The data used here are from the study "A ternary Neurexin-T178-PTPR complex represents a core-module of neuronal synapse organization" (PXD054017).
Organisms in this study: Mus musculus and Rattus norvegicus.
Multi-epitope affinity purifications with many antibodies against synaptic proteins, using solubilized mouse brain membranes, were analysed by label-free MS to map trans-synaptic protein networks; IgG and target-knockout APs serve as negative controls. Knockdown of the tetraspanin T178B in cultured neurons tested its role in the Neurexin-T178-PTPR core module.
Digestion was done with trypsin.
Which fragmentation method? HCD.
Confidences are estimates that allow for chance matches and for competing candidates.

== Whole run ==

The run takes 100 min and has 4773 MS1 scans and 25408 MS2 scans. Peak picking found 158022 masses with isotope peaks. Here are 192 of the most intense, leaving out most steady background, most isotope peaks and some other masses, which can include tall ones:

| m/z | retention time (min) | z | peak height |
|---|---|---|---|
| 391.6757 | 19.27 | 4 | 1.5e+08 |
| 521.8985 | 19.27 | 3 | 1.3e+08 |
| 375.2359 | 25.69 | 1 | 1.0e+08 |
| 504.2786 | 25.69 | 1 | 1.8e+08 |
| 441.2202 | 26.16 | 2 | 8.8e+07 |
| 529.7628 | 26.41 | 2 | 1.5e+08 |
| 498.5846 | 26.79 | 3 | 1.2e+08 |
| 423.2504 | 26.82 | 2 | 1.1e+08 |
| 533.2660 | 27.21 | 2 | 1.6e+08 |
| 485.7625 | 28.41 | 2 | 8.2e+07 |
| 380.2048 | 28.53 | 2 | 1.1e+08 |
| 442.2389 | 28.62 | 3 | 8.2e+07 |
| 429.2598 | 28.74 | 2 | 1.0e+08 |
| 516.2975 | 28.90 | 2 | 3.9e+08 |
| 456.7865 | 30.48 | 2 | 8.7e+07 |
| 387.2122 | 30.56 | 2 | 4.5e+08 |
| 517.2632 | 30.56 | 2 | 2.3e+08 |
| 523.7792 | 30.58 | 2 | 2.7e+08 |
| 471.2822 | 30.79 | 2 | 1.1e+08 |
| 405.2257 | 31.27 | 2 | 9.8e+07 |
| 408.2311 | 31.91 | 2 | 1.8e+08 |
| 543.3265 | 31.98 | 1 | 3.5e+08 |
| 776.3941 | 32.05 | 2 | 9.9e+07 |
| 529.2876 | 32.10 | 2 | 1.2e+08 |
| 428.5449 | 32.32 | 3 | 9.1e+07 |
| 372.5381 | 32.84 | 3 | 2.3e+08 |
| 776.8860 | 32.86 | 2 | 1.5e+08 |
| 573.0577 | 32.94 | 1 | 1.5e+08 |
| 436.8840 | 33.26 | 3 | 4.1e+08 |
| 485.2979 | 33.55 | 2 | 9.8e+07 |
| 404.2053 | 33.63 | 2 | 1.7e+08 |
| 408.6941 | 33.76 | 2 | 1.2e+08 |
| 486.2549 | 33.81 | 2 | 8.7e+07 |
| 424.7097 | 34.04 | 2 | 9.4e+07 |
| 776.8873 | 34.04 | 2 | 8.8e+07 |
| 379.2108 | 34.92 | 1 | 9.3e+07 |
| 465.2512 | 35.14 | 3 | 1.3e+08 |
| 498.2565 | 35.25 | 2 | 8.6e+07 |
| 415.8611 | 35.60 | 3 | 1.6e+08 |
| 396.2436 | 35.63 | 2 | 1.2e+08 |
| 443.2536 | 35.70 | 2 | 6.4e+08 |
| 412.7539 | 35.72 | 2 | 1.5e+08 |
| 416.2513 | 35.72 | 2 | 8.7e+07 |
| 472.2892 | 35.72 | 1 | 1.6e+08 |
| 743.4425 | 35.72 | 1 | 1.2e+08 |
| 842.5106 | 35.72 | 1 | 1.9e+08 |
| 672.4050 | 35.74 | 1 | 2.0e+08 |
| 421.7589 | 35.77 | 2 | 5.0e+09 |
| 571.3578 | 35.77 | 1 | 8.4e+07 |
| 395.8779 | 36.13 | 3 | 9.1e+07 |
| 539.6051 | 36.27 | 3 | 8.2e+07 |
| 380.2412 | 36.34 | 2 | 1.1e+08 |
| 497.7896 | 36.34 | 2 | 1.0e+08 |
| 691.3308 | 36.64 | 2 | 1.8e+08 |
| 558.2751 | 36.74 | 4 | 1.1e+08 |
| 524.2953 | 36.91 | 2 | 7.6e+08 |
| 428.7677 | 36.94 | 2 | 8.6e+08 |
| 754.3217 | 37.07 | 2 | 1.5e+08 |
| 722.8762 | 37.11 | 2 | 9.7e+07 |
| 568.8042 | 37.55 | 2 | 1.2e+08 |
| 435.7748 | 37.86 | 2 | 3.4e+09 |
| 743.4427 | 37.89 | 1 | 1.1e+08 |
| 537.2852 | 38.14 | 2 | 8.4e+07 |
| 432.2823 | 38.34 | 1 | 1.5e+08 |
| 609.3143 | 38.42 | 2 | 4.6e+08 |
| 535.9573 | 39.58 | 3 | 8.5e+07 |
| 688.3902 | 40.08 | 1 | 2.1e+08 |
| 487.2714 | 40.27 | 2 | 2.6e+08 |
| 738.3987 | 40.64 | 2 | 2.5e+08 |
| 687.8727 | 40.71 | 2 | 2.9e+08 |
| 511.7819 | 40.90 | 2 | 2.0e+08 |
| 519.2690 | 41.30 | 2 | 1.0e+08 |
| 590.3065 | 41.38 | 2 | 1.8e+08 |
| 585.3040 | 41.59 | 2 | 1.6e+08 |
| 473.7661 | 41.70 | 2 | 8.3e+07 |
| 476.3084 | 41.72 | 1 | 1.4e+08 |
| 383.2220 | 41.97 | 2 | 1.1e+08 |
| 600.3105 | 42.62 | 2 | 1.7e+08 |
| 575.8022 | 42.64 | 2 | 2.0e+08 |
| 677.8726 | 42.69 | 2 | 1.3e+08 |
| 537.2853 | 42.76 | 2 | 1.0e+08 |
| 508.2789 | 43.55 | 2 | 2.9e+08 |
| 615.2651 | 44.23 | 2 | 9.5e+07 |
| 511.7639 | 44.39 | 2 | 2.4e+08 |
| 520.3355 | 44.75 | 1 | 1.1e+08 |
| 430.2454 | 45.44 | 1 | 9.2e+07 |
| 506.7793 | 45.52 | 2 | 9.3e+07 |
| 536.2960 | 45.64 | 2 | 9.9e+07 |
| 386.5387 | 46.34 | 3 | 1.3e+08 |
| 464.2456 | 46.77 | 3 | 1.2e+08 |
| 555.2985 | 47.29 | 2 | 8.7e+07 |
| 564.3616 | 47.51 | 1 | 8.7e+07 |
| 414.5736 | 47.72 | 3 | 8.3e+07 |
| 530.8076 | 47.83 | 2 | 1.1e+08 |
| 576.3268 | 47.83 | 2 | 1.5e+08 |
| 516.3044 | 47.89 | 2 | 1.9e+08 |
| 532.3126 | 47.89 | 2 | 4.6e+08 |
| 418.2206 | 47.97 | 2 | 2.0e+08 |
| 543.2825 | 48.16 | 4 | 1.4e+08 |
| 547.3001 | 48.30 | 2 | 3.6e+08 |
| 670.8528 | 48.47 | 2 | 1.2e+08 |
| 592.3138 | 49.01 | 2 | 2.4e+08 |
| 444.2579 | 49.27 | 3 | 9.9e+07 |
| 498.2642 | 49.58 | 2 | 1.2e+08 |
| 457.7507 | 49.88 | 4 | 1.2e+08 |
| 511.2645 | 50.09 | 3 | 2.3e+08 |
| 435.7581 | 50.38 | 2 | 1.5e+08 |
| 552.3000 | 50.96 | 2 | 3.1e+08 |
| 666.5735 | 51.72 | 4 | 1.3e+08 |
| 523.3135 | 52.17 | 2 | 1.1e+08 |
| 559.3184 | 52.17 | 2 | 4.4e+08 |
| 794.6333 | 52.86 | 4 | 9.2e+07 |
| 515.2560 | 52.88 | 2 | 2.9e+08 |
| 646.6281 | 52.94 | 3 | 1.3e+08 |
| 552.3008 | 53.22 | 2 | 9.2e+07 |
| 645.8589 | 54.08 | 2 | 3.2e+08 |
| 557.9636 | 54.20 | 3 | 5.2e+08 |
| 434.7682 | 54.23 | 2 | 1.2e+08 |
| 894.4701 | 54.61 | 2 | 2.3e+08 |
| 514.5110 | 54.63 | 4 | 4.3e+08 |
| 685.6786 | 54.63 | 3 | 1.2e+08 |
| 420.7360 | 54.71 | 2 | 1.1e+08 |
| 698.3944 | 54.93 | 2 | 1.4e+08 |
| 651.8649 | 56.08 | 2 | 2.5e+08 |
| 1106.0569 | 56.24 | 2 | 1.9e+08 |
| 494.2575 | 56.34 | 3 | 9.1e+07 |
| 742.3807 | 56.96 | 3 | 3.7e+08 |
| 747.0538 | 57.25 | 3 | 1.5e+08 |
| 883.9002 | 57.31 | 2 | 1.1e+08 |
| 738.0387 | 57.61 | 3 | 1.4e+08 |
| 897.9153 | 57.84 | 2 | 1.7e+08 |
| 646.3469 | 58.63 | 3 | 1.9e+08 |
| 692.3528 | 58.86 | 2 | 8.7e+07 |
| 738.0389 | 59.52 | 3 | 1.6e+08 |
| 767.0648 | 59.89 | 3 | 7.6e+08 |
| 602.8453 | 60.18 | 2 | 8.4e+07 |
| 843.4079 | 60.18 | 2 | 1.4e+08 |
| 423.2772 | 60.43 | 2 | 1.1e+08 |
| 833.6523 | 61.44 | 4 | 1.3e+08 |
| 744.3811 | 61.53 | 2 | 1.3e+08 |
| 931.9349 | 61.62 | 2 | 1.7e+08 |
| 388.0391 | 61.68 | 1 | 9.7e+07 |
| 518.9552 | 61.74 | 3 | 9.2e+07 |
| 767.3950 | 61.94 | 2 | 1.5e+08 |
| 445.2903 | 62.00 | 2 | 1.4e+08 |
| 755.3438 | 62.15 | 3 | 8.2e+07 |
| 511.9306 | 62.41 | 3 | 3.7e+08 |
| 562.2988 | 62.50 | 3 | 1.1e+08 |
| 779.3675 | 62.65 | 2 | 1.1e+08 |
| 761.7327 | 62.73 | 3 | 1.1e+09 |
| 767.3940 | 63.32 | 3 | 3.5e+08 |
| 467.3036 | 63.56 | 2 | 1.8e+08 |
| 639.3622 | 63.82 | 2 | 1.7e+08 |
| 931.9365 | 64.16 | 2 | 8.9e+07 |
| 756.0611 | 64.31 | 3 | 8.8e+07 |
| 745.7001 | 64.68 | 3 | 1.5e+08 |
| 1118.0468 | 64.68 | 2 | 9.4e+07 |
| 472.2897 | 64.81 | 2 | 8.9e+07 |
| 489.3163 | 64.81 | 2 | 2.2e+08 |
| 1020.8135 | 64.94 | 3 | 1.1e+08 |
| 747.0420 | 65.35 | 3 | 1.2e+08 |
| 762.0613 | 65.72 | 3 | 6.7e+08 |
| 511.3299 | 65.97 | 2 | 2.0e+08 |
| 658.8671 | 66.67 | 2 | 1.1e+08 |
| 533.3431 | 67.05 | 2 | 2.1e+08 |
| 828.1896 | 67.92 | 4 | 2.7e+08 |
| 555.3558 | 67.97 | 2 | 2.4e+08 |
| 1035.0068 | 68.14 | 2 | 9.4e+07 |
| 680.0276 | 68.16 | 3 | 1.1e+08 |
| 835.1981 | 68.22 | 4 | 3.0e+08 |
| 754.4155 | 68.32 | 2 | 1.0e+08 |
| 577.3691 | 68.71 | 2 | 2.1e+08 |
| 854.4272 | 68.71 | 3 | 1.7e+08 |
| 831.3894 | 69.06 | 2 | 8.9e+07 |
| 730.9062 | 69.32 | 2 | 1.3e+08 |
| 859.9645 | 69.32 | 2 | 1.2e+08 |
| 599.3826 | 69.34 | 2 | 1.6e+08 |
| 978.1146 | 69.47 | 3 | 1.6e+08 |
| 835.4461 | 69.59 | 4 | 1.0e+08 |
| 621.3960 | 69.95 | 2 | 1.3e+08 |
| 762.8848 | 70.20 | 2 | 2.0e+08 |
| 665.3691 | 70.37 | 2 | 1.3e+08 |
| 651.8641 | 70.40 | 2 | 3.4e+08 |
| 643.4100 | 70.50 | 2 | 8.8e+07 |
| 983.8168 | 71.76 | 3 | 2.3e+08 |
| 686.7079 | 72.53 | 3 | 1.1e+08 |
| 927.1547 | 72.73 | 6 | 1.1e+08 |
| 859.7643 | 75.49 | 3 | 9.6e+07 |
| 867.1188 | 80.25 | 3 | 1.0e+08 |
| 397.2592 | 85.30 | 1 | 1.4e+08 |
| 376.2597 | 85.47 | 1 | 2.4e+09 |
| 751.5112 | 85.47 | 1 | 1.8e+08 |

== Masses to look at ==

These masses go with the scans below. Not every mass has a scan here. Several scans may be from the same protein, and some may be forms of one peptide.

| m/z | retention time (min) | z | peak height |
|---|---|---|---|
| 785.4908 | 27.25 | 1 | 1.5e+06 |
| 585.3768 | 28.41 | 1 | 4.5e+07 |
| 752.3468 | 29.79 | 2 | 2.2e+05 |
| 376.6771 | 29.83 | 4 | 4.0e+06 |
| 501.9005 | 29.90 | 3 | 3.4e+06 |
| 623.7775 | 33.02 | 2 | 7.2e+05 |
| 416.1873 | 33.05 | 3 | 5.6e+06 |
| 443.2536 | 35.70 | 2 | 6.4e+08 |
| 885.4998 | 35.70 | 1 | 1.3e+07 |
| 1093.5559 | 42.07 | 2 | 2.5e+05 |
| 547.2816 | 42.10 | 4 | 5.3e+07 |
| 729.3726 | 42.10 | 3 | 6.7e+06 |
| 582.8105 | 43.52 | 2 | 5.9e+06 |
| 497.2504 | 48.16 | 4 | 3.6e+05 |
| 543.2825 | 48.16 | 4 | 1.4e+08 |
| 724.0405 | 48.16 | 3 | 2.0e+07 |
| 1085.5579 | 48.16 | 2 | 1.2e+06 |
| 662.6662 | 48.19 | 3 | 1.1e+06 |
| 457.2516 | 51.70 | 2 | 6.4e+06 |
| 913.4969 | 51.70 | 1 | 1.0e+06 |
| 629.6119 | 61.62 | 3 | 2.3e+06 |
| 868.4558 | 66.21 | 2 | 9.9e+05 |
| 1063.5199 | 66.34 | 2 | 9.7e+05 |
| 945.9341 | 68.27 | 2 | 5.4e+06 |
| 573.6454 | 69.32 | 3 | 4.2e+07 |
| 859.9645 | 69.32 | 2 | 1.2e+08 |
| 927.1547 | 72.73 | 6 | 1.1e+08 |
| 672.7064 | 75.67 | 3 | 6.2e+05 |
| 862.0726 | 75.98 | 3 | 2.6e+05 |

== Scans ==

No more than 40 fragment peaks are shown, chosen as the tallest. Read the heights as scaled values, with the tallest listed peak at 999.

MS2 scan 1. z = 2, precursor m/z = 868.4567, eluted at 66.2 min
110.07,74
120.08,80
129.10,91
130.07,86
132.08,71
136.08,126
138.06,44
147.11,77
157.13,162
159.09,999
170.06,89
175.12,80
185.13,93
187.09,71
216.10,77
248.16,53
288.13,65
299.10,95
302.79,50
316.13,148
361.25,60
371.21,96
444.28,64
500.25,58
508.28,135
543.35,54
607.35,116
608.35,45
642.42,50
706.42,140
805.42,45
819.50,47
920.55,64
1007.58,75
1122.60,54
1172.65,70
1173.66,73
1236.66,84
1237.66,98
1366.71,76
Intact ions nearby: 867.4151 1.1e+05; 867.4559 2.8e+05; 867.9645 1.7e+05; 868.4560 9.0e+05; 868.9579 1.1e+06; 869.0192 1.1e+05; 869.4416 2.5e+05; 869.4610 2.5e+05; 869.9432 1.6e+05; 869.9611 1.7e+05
Fragment ions:
* 129.10 = y1-18
* 147.11 = y1
* 157.13 = a2
* 159.09 = W immonium
* 185.13 = b2
* 248.16 = y2
* 288.13 = int. WE-28
* 316.13 = int. WE
* 361.25 = y3
* 371.21 = b3
* 444.28 = y4-64
* 500.25 = b4
* 508.28 = y4
* 543.35 = y5-64
* 607.35 = y5
* 642.42 = y6-64
* 706.42 = y6
* 819.50 = y7
* 920.55 = y8
* 1007.58 = y9
* 1122.60 = y10
* 1172.65 = y11-64
* 1173.66 = y11-64 isotope
* 1236.66 = y11
* 1237.66 = y11 isotope
Likeliest peptide: ALWENN[Deamidated]STIVVM[Oxidation]LTK
Posterior probability: 90%
Could also be: ALWEN[Deamidated]NSTIVVM[Oxidation]LTK (confidence 5%)
Positional isomers that this scan does not fully resolve.

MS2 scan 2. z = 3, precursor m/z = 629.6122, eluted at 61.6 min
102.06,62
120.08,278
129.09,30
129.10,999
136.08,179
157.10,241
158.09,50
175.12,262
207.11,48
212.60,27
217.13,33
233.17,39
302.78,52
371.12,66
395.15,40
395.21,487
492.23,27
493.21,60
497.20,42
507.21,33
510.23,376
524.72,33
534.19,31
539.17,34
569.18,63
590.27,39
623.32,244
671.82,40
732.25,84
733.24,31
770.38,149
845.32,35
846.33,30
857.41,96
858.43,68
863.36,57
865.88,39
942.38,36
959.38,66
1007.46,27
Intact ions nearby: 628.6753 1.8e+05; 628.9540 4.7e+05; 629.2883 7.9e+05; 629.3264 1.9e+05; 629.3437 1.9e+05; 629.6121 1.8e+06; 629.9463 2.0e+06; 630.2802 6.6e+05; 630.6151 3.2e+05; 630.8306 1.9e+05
Fragment ions:
* 120.08 = F immonium
* 129.10 = a2
* 136.08 = Y immonium
* 157.10 = b2
* 158.09 = y1-17
* 175.12 = y1
* 395.21 = y3
* 492.23 = y4-18
* 493.21 = y4-17
* 510.23 = y4
* 569.18 = b6
* 623.32 = y5
* 732.25 = b7
* 770.38 = y6
* 845.32 = b8
* 857.41 = y7
* 865.88 = y15^2+
* 959.38 = b9
Likeliest peptide: GVEGSDYINASFIDGYR and an aluminium ion in place of three protons (+23.958 Da), position not fixed by the fragments
Posterior probability: 45%
Could also be: GVEGSDYINASFLDGYR with an aluminium ion in place of three protons (+23.958 Da); the site is not settled (confidence 45%)
Mass alone cannot separate the I and L versions.

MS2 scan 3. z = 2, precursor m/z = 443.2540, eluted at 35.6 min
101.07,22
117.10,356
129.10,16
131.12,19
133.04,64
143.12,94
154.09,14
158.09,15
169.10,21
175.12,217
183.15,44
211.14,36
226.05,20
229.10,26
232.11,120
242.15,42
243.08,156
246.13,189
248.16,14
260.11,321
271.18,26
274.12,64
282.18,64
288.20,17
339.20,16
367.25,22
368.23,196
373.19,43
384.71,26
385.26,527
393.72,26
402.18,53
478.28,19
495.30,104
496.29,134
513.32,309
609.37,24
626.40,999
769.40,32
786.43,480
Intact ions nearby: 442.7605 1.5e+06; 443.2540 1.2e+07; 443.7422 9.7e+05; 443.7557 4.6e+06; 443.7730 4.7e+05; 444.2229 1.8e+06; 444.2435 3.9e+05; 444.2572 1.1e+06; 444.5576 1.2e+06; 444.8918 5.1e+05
Fragment ions:
* 101.07 = Q immonium
* 133.04 = C(cam) immonium
* 158.09 = y1-17
* 175.12 = y1
* 183.15 = int. PI-28
* 211.14 = int. PI
* 232.11 = a2
* 242.15 = int. LQ
* 246.13 = int. C[Carbamidomethyl]L-28
* 260.11 = b2
* 271.18 = y2-17
* 274.12 = int. C[Carbamidomethyl]L
* 288.20 = y2
* 339.20 = int. LQP
* 367.25 = y3-18
* 368.23 = y3-17
* 373.19 = b3
* 385.26 = y3
* 393.72 = y6^2+
* 402.18 = int. C[Carbamidomethyl]LQ
* 495.30 = y4-18
* 496.29 = y4-17
* 513.32 = y4
* 609.37 = y5-17
* 626.40 = y5
* 769.40 = y6-17
* 786.43 = y6
Likeliest peptide: VC[Carbamidomethyl]LQPIR
Posterior probability: 99%
Could also be: none found

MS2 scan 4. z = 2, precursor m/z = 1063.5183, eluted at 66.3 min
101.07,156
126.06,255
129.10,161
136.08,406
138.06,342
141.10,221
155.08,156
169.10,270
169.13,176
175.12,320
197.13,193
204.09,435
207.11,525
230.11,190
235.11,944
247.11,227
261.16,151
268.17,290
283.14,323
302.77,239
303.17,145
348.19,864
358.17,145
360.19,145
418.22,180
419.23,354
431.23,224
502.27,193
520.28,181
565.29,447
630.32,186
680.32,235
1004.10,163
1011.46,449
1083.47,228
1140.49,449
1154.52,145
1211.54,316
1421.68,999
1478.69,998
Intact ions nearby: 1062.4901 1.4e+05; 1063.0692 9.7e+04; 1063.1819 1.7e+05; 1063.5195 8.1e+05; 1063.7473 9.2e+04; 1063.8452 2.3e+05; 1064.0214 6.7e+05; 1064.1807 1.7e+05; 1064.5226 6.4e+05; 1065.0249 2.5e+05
Fragment ions: -
Likeliest peptide: no reliable match

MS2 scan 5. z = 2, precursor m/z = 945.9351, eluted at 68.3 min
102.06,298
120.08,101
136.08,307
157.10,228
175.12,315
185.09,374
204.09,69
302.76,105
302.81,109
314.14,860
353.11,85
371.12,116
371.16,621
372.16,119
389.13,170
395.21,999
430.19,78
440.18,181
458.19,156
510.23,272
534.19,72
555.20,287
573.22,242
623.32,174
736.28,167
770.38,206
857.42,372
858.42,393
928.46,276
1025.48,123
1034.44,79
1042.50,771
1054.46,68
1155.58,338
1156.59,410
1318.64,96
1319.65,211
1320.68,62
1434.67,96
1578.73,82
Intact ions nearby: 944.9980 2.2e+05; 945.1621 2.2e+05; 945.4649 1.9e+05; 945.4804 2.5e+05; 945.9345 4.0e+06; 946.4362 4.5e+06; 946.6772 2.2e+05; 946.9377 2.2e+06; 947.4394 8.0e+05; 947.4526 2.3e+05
Fragment ions:
* 102.06 = E immonium
* 120.08 = F immonium
* 136.08 = Y immonium
* 157.10 = a2
* 175.12 = y1
* 185.09 = b2
* 314.14 = b3
* 371.16 = b4
* 389.13 = int. EGSD
* 395.21 = y3
* 430.19 = a5
* 440.18 = b5-18
* 458.19 = b5
* 510.23 = y4
* 555.20 = b6-18
* 573.22 = b6
* 623.32 = y5
* 736.28 = b7
* 770.38 = y6
* 857.42 = y7
* 858.42 = y7 isotope
* 928.46 = y8
* 1025.48 = y9-17
* 1034.44 = b10
* 1042.50 = y9
* 1155.58 = y10
* 1156.59 = y10 isotope
* 1318.64 = y11
Likeliest peptide: [Formyl]-GVEGSDYINASFIDGYR
Posterior probability: 45%
Could also be: [Formyl]-GVEGSDYINASFLDGYR (confidence 45%)
Mass alone cannot separate the I and L versions.

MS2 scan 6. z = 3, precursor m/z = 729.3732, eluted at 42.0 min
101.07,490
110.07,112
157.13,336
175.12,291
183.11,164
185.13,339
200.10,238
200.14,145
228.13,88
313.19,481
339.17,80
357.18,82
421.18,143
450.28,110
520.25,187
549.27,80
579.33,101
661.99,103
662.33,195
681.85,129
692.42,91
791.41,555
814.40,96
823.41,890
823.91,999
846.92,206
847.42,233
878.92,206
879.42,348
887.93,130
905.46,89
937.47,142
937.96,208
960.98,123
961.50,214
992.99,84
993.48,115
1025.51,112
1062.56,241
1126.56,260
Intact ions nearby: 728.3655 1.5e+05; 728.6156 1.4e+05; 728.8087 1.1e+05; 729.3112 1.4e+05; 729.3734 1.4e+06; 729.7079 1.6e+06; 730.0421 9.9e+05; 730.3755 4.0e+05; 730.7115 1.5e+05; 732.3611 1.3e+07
Fragment ions:
* 101.07 = Q immonium
* 110.07 = H immonium
* 157.13 = a2
* 175.12 = y1
* 185.13 = b2
* 200.10 = int. AQ
* 200.14 = int. QV-28
* 228.13 = int. QV
* 313.19 = b3
* 339.17 = int. QVE-18
* 357.18 = int. QVE
* 421.18 = int. PGEH
* 450.28 = y3
* 520.25 = int. PGEHV
* 579.33 = y4
* 681.85 = y11^2+
* 692.42 = y5
* 791.41 = y14-64^2+
* 814.40 = y14-18^2+
* 823.41 = y14^2+
* 823.91 = y14^2+ isotope
* 878.92 = y15-18^2+
* 879.42 = y15-18^2+ isotope
* 887.93 = y15^2+
* 905.46 = y16-64^2+
* 937.47 = y16^2+
* 992.99 = y17-17^2+
* 993.48 = y17-17^2+ isotope
* 1025.51 = y8
* 1062.56 = y9-64
* 1126.56 = y9
Likeliest peptide: LAQVEPGEHVTGM[Oxidation]ELEFKR
Posterior probability: 99%
Could also be: none found

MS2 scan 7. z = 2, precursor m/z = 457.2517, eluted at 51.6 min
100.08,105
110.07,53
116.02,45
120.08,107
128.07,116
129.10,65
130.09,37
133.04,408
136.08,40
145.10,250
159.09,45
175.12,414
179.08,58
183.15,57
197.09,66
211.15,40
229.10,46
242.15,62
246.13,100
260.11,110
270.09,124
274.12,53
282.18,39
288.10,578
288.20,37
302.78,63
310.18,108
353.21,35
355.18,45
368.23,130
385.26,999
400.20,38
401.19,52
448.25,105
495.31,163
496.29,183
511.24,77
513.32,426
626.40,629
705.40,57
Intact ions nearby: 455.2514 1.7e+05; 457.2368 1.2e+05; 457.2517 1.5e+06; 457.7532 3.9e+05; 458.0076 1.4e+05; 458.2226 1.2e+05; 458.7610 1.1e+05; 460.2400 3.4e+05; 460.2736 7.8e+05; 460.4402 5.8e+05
Relative to scan 3, this peptide measures about 28.00 Da heavier. The peaks in common include scan 3's y1, y2, y3, y4 and y5. Shifted by that mass: scan 3's b2 to 288.10, b3 to 401.19.
Fragment ions:
* 100.08 = a1
* 128.07 = b1
* 133.04 = C(cam) immonium
* 175.12 = y1
* 183.15 = int. PI-28
* 211.15 = int. PI
* 242.15 = int. LQ
* 246.13 = int. C[Carbamidomethyl]L-28
* 260.11 = a2
* 270.09 = b2-18
* 274.12 = int. C[Carbamidomethyl]L
* 288.10 = b2
* 288.20 = y2
* 368.23 = y3-17
* 385.26 = y3
* 401.19 = b3
* 448.25 = p-18^2+
* 495.31 = y4-18
* 496.29 = y4-17
* 511.24 = b4-18
* 513.32 = y4
* 626.40 = y5
Likeliest peptide: [Formyl]-VC[Carbamidomethyl]LQPIR
Posterior probability: 90%
Could also be: none found

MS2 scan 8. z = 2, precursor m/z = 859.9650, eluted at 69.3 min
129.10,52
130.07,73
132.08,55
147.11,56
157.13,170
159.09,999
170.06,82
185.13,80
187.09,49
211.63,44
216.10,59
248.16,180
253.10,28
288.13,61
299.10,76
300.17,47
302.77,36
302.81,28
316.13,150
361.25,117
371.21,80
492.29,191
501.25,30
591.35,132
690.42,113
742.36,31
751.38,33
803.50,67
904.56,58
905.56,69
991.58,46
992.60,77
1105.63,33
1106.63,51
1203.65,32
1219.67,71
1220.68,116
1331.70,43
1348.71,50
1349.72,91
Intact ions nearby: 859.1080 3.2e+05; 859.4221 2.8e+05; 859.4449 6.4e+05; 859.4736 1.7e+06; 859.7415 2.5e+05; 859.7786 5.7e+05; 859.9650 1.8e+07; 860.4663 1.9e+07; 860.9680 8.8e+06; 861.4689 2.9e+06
Against scan 1, this peptide measures about 16.98 Da lighter. The peaks in common include that scan's b2, b3, y1, y2 and y3. Shifted by that mass: scan 1's y10 to 1105.63, y11 to 1219.67.
Fragment ions:
* 129.10 = y1-18
* 147.11 = y1
* 157.13 = a2
* 159.09 = W immonium
* 185.13 = b2
* 248.16 = y2
* 288.13 = int. WE-28
* 300.17 = int. LW
* 316.13 = int. WE
* 361.25 = y3
* 371.21 = b3
* 492.29 = y4
* 591.35 = y5
* 690.42 = y6
* 803.50 = y7
* 904.56 = y8
* 991.58 = y9
* 1105.63 = y10
* 1219.67 = y11
* 1331.70 = y12-17
* 1348.71 = y12
Likeliest peptide: ALWENNSTIVVMLTK
Posterior probability: 99%
Could also be: none found

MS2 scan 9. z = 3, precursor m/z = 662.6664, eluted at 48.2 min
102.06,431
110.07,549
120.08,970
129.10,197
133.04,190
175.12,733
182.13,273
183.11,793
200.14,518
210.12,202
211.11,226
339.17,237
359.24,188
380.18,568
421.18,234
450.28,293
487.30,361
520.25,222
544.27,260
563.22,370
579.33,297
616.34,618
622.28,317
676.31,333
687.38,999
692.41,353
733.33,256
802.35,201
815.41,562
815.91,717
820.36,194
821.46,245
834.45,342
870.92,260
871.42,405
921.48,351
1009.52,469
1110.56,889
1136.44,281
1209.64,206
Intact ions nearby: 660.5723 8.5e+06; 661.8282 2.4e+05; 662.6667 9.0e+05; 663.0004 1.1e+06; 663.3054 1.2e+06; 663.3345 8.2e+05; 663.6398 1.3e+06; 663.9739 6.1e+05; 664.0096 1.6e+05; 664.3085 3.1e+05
Compared with scan 6, this peptide measures about 200.12 Da lighter. The peaks in common include that scan's y1, y3, y4 and y5.
Fragment ions:
* 102.06 = E immonium
* 110.07 = H immonium
* 120.08 = F immonium
* 175.12 = y1
* 200.14 = a2
* 210.12 = b2-18
* 211.11 = b2-17
* 339.17 = b3-18
* 380.18 = b7-18^2+
* 421.18 = int. PGEH
* 450.28 = y3
* 520.25 = int. PGEHV
* 579.33 = y4
* 622.28 = b6-18
* 692.41 = y5
* 815.41 = y14^2+
* 815.91 = y14^2+ isotope
* 821.46 = y6
* 870.92 = y15-18^2+
* 871.42 = y15-17^2+
* 1009.52 = y8
* 1110.56 = y9
* 1209.64 = y10
Likeliest peptide: QVEPGEHVTGMELEFKR
Posterior probability: 99%
Could also be: none found

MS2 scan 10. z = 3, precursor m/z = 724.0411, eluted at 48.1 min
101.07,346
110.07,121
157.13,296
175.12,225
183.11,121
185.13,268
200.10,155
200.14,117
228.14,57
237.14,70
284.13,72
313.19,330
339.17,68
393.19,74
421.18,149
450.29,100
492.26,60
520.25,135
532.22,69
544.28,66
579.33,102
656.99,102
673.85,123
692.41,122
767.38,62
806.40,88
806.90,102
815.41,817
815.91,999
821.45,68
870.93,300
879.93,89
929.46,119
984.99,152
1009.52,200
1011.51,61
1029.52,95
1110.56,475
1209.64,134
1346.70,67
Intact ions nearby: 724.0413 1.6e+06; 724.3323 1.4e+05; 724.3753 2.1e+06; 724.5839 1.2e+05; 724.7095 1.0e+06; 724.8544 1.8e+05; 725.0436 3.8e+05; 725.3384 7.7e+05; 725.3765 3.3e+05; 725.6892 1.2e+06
Compared with scan 6, the neutral mass is about 16.00 Da lighter. Shared peaks include that scan's b2, b3, y1, y3, y4 and y5. Moved by the same mass, divided by the ion's charge: that scan's y8 to 1009.52, y9 to 1110.56, y11^2+ to 673.85, y14^2+ to 815.41, y15^2+ to 879.93.
Fragment ions:
* 101.07 = Q immonium
* 110.07 = H immonium
* 157.13 = a2
* 175.12 = y1
* 185.13 = b2
* 200.10 = int. AQ
* 200.14 = int. QV-28
* 228.14 = int. QV
* 237.14 = int. HV
* 284.13 = int. EPG
* 313.19 = b3
* 421.18 = int. PGEH
* 450.29 = y3
* 520.25 = int. PGEHV
* 579.33 = y4
* 673.85 = y11^2+
* 692.41 = y5
* 806.40 = b8-18
* 806.90 = y14-17^2+
* 815.41 = y14^2+
* 815.91 = y14^2+ isotope
* 821.45 = y6
* 870.93 = y15-18^2+
* 879.93 = y15^2+
* 929.46 = y16^2+
* 984.99 = y17-17^2+
* 1009.52 = y8
* 1110.56 = y9
* 1209.64 = y10
* 1346.70 = y11
Likeliest peptide: LAQVEPGEHVTGMELEFKR
Posterior probability: 99%
Could also be: none found

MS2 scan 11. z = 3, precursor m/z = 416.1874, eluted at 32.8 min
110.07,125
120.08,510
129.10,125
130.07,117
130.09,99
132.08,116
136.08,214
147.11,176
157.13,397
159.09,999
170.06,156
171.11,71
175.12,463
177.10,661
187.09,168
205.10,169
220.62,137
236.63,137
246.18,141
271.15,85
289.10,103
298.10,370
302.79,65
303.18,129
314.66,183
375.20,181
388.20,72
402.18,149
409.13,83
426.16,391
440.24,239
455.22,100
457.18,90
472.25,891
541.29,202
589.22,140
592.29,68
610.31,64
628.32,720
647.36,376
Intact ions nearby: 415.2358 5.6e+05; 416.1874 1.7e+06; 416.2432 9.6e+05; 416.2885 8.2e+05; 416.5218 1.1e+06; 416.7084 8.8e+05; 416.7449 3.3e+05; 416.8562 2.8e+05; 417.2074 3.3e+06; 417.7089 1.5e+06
Fragment ions:
* 110.07 = H immonium
* 136.08 = Y immonium
* 159.09 = W immonium
* 175.12 = y1
* 236.63 = y4^2+
* 298.10 = b2
* 375.20 = y3
* 409.13 = b3-17
* 426.16 = b3
* 455.22 = y4-17
* 472.25 = y4
* 589.22 = b4
Likeliest peptide: C[Carbamidomethyl]HQYWPAER
Posterior probability: 99%
Could also be: none found

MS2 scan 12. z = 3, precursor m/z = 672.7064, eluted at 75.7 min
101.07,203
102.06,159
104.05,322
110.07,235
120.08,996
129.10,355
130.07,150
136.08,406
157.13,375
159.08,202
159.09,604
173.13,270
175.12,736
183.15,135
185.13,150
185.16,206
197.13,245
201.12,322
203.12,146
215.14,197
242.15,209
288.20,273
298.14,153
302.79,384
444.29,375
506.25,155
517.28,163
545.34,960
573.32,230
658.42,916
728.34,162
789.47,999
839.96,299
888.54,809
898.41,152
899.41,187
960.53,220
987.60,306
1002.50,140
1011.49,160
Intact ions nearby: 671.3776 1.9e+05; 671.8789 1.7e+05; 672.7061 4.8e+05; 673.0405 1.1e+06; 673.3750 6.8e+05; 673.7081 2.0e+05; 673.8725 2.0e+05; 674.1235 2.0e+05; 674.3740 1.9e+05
Compared with scan 8, the neutral mass is about 297.18 Da heavier. The peaks in common include that scan's b2. Moved by the same mass: scan 8's y1 to 444.29 (y3 here), y2 to 545.34 (y4 here), y3 to 658.42 (y5 here), y4 to 789.47 (y6 here), y5 to 888.54 (y7 here).
Fragment ions:
* 102.06 = E immonium
* 104.05 = M immonium
* 157.13 = a2
* 159.09 = W immonium
* 175.12 = y1
* 185.13 = b2
* 197.13 = int. TI-18
* 215.14 = int. TI
* 288.20 = y2
* 444.29 = y3
* 545.34 = y4
* 658.42 = y5
* 728.34 = b6
* 789.47 = y6
* 888.54 = y7
* 898.41 = b8-18
* 987.60 = y8
* 1011.49 = b9-18
Likeliest peptide: ALWENNSTIVVMLTK[Formyl]LR
Posterior probability: 90%
Could also be: none found

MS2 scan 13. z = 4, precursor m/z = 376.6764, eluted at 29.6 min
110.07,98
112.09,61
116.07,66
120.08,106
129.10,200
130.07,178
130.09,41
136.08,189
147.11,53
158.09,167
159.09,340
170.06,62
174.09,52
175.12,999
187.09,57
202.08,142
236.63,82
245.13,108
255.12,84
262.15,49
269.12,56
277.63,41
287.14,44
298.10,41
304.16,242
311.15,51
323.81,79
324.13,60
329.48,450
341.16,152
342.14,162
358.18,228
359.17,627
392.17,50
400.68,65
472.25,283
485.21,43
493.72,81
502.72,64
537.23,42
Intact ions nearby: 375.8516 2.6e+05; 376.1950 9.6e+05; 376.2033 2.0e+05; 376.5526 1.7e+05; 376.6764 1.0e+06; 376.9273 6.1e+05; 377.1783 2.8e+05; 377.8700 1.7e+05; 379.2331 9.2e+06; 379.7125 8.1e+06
Compared with scan 11, the neutral mass is about 257.14 Da heavier. The peaks in common include that scan's y1, y4 and y4^2+.
Fragment ions:
* 110.07 = H immonium
* 112.09 = R-17 immonium
* 136.08 = Y immonium
* 158.09 = y1-17
* 159.09 = W immonium
* 175.12 = y1
* 236.63 = y4^2+
* 287.14 = y2-17
* 298.10 = int. C[Carbamidomethyl]H
* 304.16 = y2
* 472.25 = y4
* 537.23 = b4-18
Likeliest peptide: EKC[Carbamidomethyl]HQYWPAER
Posterior probability: 90%
Could also be: none found

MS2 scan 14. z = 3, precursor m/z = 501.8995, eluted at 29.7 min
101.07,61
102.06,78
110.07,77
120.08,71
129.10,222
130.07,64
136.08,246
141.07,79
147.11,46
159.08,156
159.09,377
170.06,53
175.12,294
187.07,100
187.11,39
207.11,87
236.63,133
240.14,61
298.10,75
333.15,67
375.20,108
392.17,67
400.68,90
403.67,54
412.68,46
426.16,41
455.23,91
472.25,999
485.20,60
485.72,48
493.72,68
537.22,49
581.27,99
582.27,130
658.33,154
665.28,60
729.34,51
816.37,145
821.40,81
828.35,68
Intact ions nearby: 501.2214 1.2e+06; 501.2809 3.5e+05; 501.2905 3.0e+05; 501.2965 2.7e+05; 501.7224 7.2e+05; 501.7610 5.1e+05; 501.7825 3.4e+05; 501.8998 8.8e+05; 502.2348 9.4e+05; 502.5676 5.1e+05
The same neutral mass as scan 13, in a different charge state and at about the same time. Recurring here: that scan's y1, y4 and y4^2+.
Fragment ions:
* 101.07 = Q immonium
* 102.06 = a1
* 110.07 = H immonium
* 136.08 = Y immonium
* 159.09 = W immonium
* 175.12 = y1
* 236.63 = y4^2+
* 240.14 = b2-18
* 298.10 = int. C[Carbamidomethyl]H
* 333.15 = b5-18^2+
* 375.20 = y3
* 426.16 = int. C[Carbamidomethyl]HQ
* 455.23 = y4-17
* 472.25 = y4
* 537.22 = b4-18
* 658.33 = y5
* 821.40 = y6
* 828.35 = b6-18
Likeliest peptide: EKC[Carbamidomethyl]HQYWPAER
Posterior probability: 99%
Could also be: none found

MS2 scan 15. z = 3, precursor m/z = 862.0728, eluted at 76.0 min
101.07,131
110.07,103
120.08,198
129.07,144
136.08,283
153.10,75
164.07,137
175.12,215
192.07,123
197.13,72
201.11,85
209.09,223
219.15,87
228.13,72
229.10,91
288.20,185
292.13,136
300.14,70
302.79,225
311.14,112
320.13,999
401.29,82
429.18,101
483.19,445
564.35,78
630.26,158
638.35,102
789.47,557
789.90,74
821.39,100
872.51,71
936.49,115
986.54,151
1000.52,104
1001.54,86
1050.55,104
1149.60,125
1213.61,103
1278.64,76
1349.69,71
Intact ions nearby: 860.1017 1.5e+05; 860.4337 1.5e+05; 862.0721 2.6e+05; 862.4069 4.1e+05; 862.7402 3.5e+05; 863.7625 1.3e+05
Fragment ions:
* 101.07 = Q immonium
* 120.08 = F immonium
* 136.08 = Y immonium
* 164.07 = a1
* 175.12 = y1
* 192.07 = b1
* 201.11 = int. PM-28
* 229.10 = int. PM
* 288.20 = y2
* 292.13 = a2
* 300.14 = int. PMA
* 311.14 = int. YF
* 320.13 = b2
* 401.29 = y3
* 429.18 = int. PMAE
* 483.19 = b3
* 564.35 = y4
* 630.26 = b4
* 789.47 = y6
* 821.39 = y13^2+
* 872.51 = y7-64
* 936.49 = y7
* 986.54 = y8-64
* 1050.55 = y8
* 1149.60 = y9-64
* 1213.61 = y9
* 1278.64 = y10-64
* 1349.69 = y11-64
Likeliest peptide: [Formyl]-YQYFVVDPMAEYNM[Oxidation]PQYILR
Posterior probability: 90%
Could also be: none found

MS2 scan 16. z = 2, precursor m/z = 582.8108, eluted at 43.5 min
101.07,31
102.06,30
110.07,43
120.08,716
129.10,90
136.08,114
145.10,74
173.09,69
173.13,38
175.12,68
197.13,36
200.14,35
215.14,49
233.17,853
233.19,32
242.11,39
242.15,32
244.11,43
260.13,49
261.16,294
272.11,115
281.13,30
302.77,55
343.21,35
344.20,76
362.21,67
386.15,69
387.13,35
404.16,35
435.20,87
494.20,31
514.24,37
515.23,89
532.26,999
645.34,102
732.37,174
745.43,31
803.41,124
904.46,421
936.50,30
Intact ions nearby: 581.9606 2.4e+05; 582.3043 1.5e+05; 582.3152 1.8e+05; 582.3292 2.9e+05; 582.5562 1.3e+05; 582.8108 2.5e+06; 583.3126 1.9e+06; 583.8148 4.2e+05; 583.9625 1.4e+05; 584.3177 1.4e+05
Fragment ions:
* 120.08 = F immonium
* 129.10 = y1-18
* 145.10 = int. TA-28
* 173.09 = int. TA
* 197.13 = int. IT-18
* 215.14 = int. IT
* 233.17 = a2
* 242.11 = int. TAS-18
* 244.11 = int. PC[Propionamide]-28
* 260.13 = int. TAS
* 261.16 = b2
* 272.11 = int. PC[Propionamide]
* 344.20 = b3-18
* 362.21 = b3
* 386.15 = int. PC[Propionamide]N
* 435.20 = y3
* 514.24 = y4-18
* 515.23 = y4-17
* 532.26 = y4
* 645.34 = y5
* 732.37 = y6
* 803.41 = y7
* 904.46 = b8
Likeliest peptide: FITASLPC[Propionamide]NK
Posterior probability: 45%
Could also be: none found

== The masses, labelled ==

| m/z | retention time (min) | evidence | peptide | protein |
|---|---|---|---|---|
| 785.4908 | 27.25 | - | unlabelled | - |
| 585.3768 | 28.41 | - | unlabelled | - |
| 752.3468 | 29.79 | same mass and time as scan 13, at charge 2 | EKC[Carbamidomethyl]HQYWPAER | Ptprs (or a close relative) |
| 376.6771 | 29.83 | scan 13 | EKC[Carbamidomethyl]HQYWPAER | Ptprs (or a close relative) |
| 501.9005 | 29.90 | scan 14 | EKC[Carbamidomethyl]HQYWPAER | Ptprs (or a close relative) |
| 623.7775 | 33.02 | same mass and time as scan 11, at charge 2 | C[Carbamidomethyl]HQYWPAER | Ptprs (or a close relative) |
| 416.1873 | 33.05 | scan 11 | C[Carbamidomethyl]HQYWPAER | Ptprs (or a close relative) |
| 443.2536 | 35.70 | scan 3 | VC[Carbamidomethyl]LQPIR | Ptprs (or a close relative) |
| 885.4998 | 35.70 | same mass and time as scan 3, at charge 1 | VC[Carbamidomethyl]LQPIR | Ptprs (or a close relative) |
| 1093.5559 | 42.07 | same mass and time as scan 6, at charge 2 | LAQVEPGEHVTGM[Oxidation]ELEFKR | Ptprs |
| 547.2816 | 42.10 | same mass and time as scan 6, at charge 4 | LAQVEPGEHVTGM[Oxidation]ELEFKR | Ptprs |
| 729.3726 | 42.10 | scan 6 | LAQVEPGEHVTGM[Oxidation]ELEFKR | Ptprs |
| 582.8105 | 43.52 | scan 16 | FITASLPC[Propionamide]NK (only a guess) | Ptprs, if the peptide is right |
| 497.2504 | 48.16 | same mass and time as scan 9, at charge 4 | QVEPGEHVTGMELEFKR | Ptprs |
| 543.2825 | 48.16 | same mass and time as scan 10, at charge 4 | LAQVEPGEHVTGMELEFKR | Ptprs |
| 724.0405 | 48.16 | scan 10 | LAQVEPGEHVTGMELEFKR | Ptprs |
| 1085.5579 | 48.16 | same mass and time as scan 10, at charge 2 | LAQVEPGEHVTGMELEFKR | Ptprs |
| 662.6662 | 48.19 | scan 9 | QVEPGEHVTGMELEFKR | Ptprs |
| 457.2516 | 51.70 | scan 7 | [Formyl]-VC[Carbamidomethyl]LQPIR | Ptprs (or a close relative) |
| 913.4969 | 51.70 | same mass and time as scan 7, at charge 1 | [Formyl]-VC[Carbamidomethyl]LQPIR | Ptprs (or a close relative) |
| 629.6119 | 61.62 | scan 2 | GVEGSDYINASFIDGYR plus an aluminium ion in place of three protons (+23.958 Da), site not determined (I or L uncertain) | Ptprs (or a close relative) |
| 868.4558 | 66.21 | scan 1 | ALWENN[Deamidated]STIVVM[Oxidation]LTK (site uncertain) | Ptprs |
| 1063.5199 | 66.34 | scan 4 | unlabelled | - |
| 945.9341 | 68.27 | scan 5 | [Formyl]-GVEGSDYINASFIDGYR (I or L uncertain) | Ptprs (or a close relative) |
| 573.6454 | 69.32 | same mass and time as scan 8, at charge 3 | ALWENNSTIVVMLTK | Ptprs |
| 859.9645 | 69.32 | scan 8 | ALWENNSTIVVMLTK | Ptprs |
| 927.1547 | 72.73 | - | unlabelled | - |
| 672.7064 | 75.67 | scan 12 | ALWENNSTIVVMLTK[Formyl]LR | Ptprs |
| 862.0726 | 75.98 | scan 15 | [Formyl]-YQYFVVDPMAEYNM[Oxidation]PQYILR | Ptprs (or a close relative) |

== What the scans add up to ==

- Scans 1, 2, 3, 5, 6, 7, 8, 9, 10, 11, 12, 13, 14 and 15: 9 peptides of Receptor-type tyrosine-protein phosphatase S (Ptprs, Q64605, Rattus norvegicus). These scans cover residues 1627-1645, 1681-1704, 1726-1742, 1747-1757 and 1761-1780 of its 1907 residues. 5 of the peptides could also come from a close relative. Scan 16 may belong here too.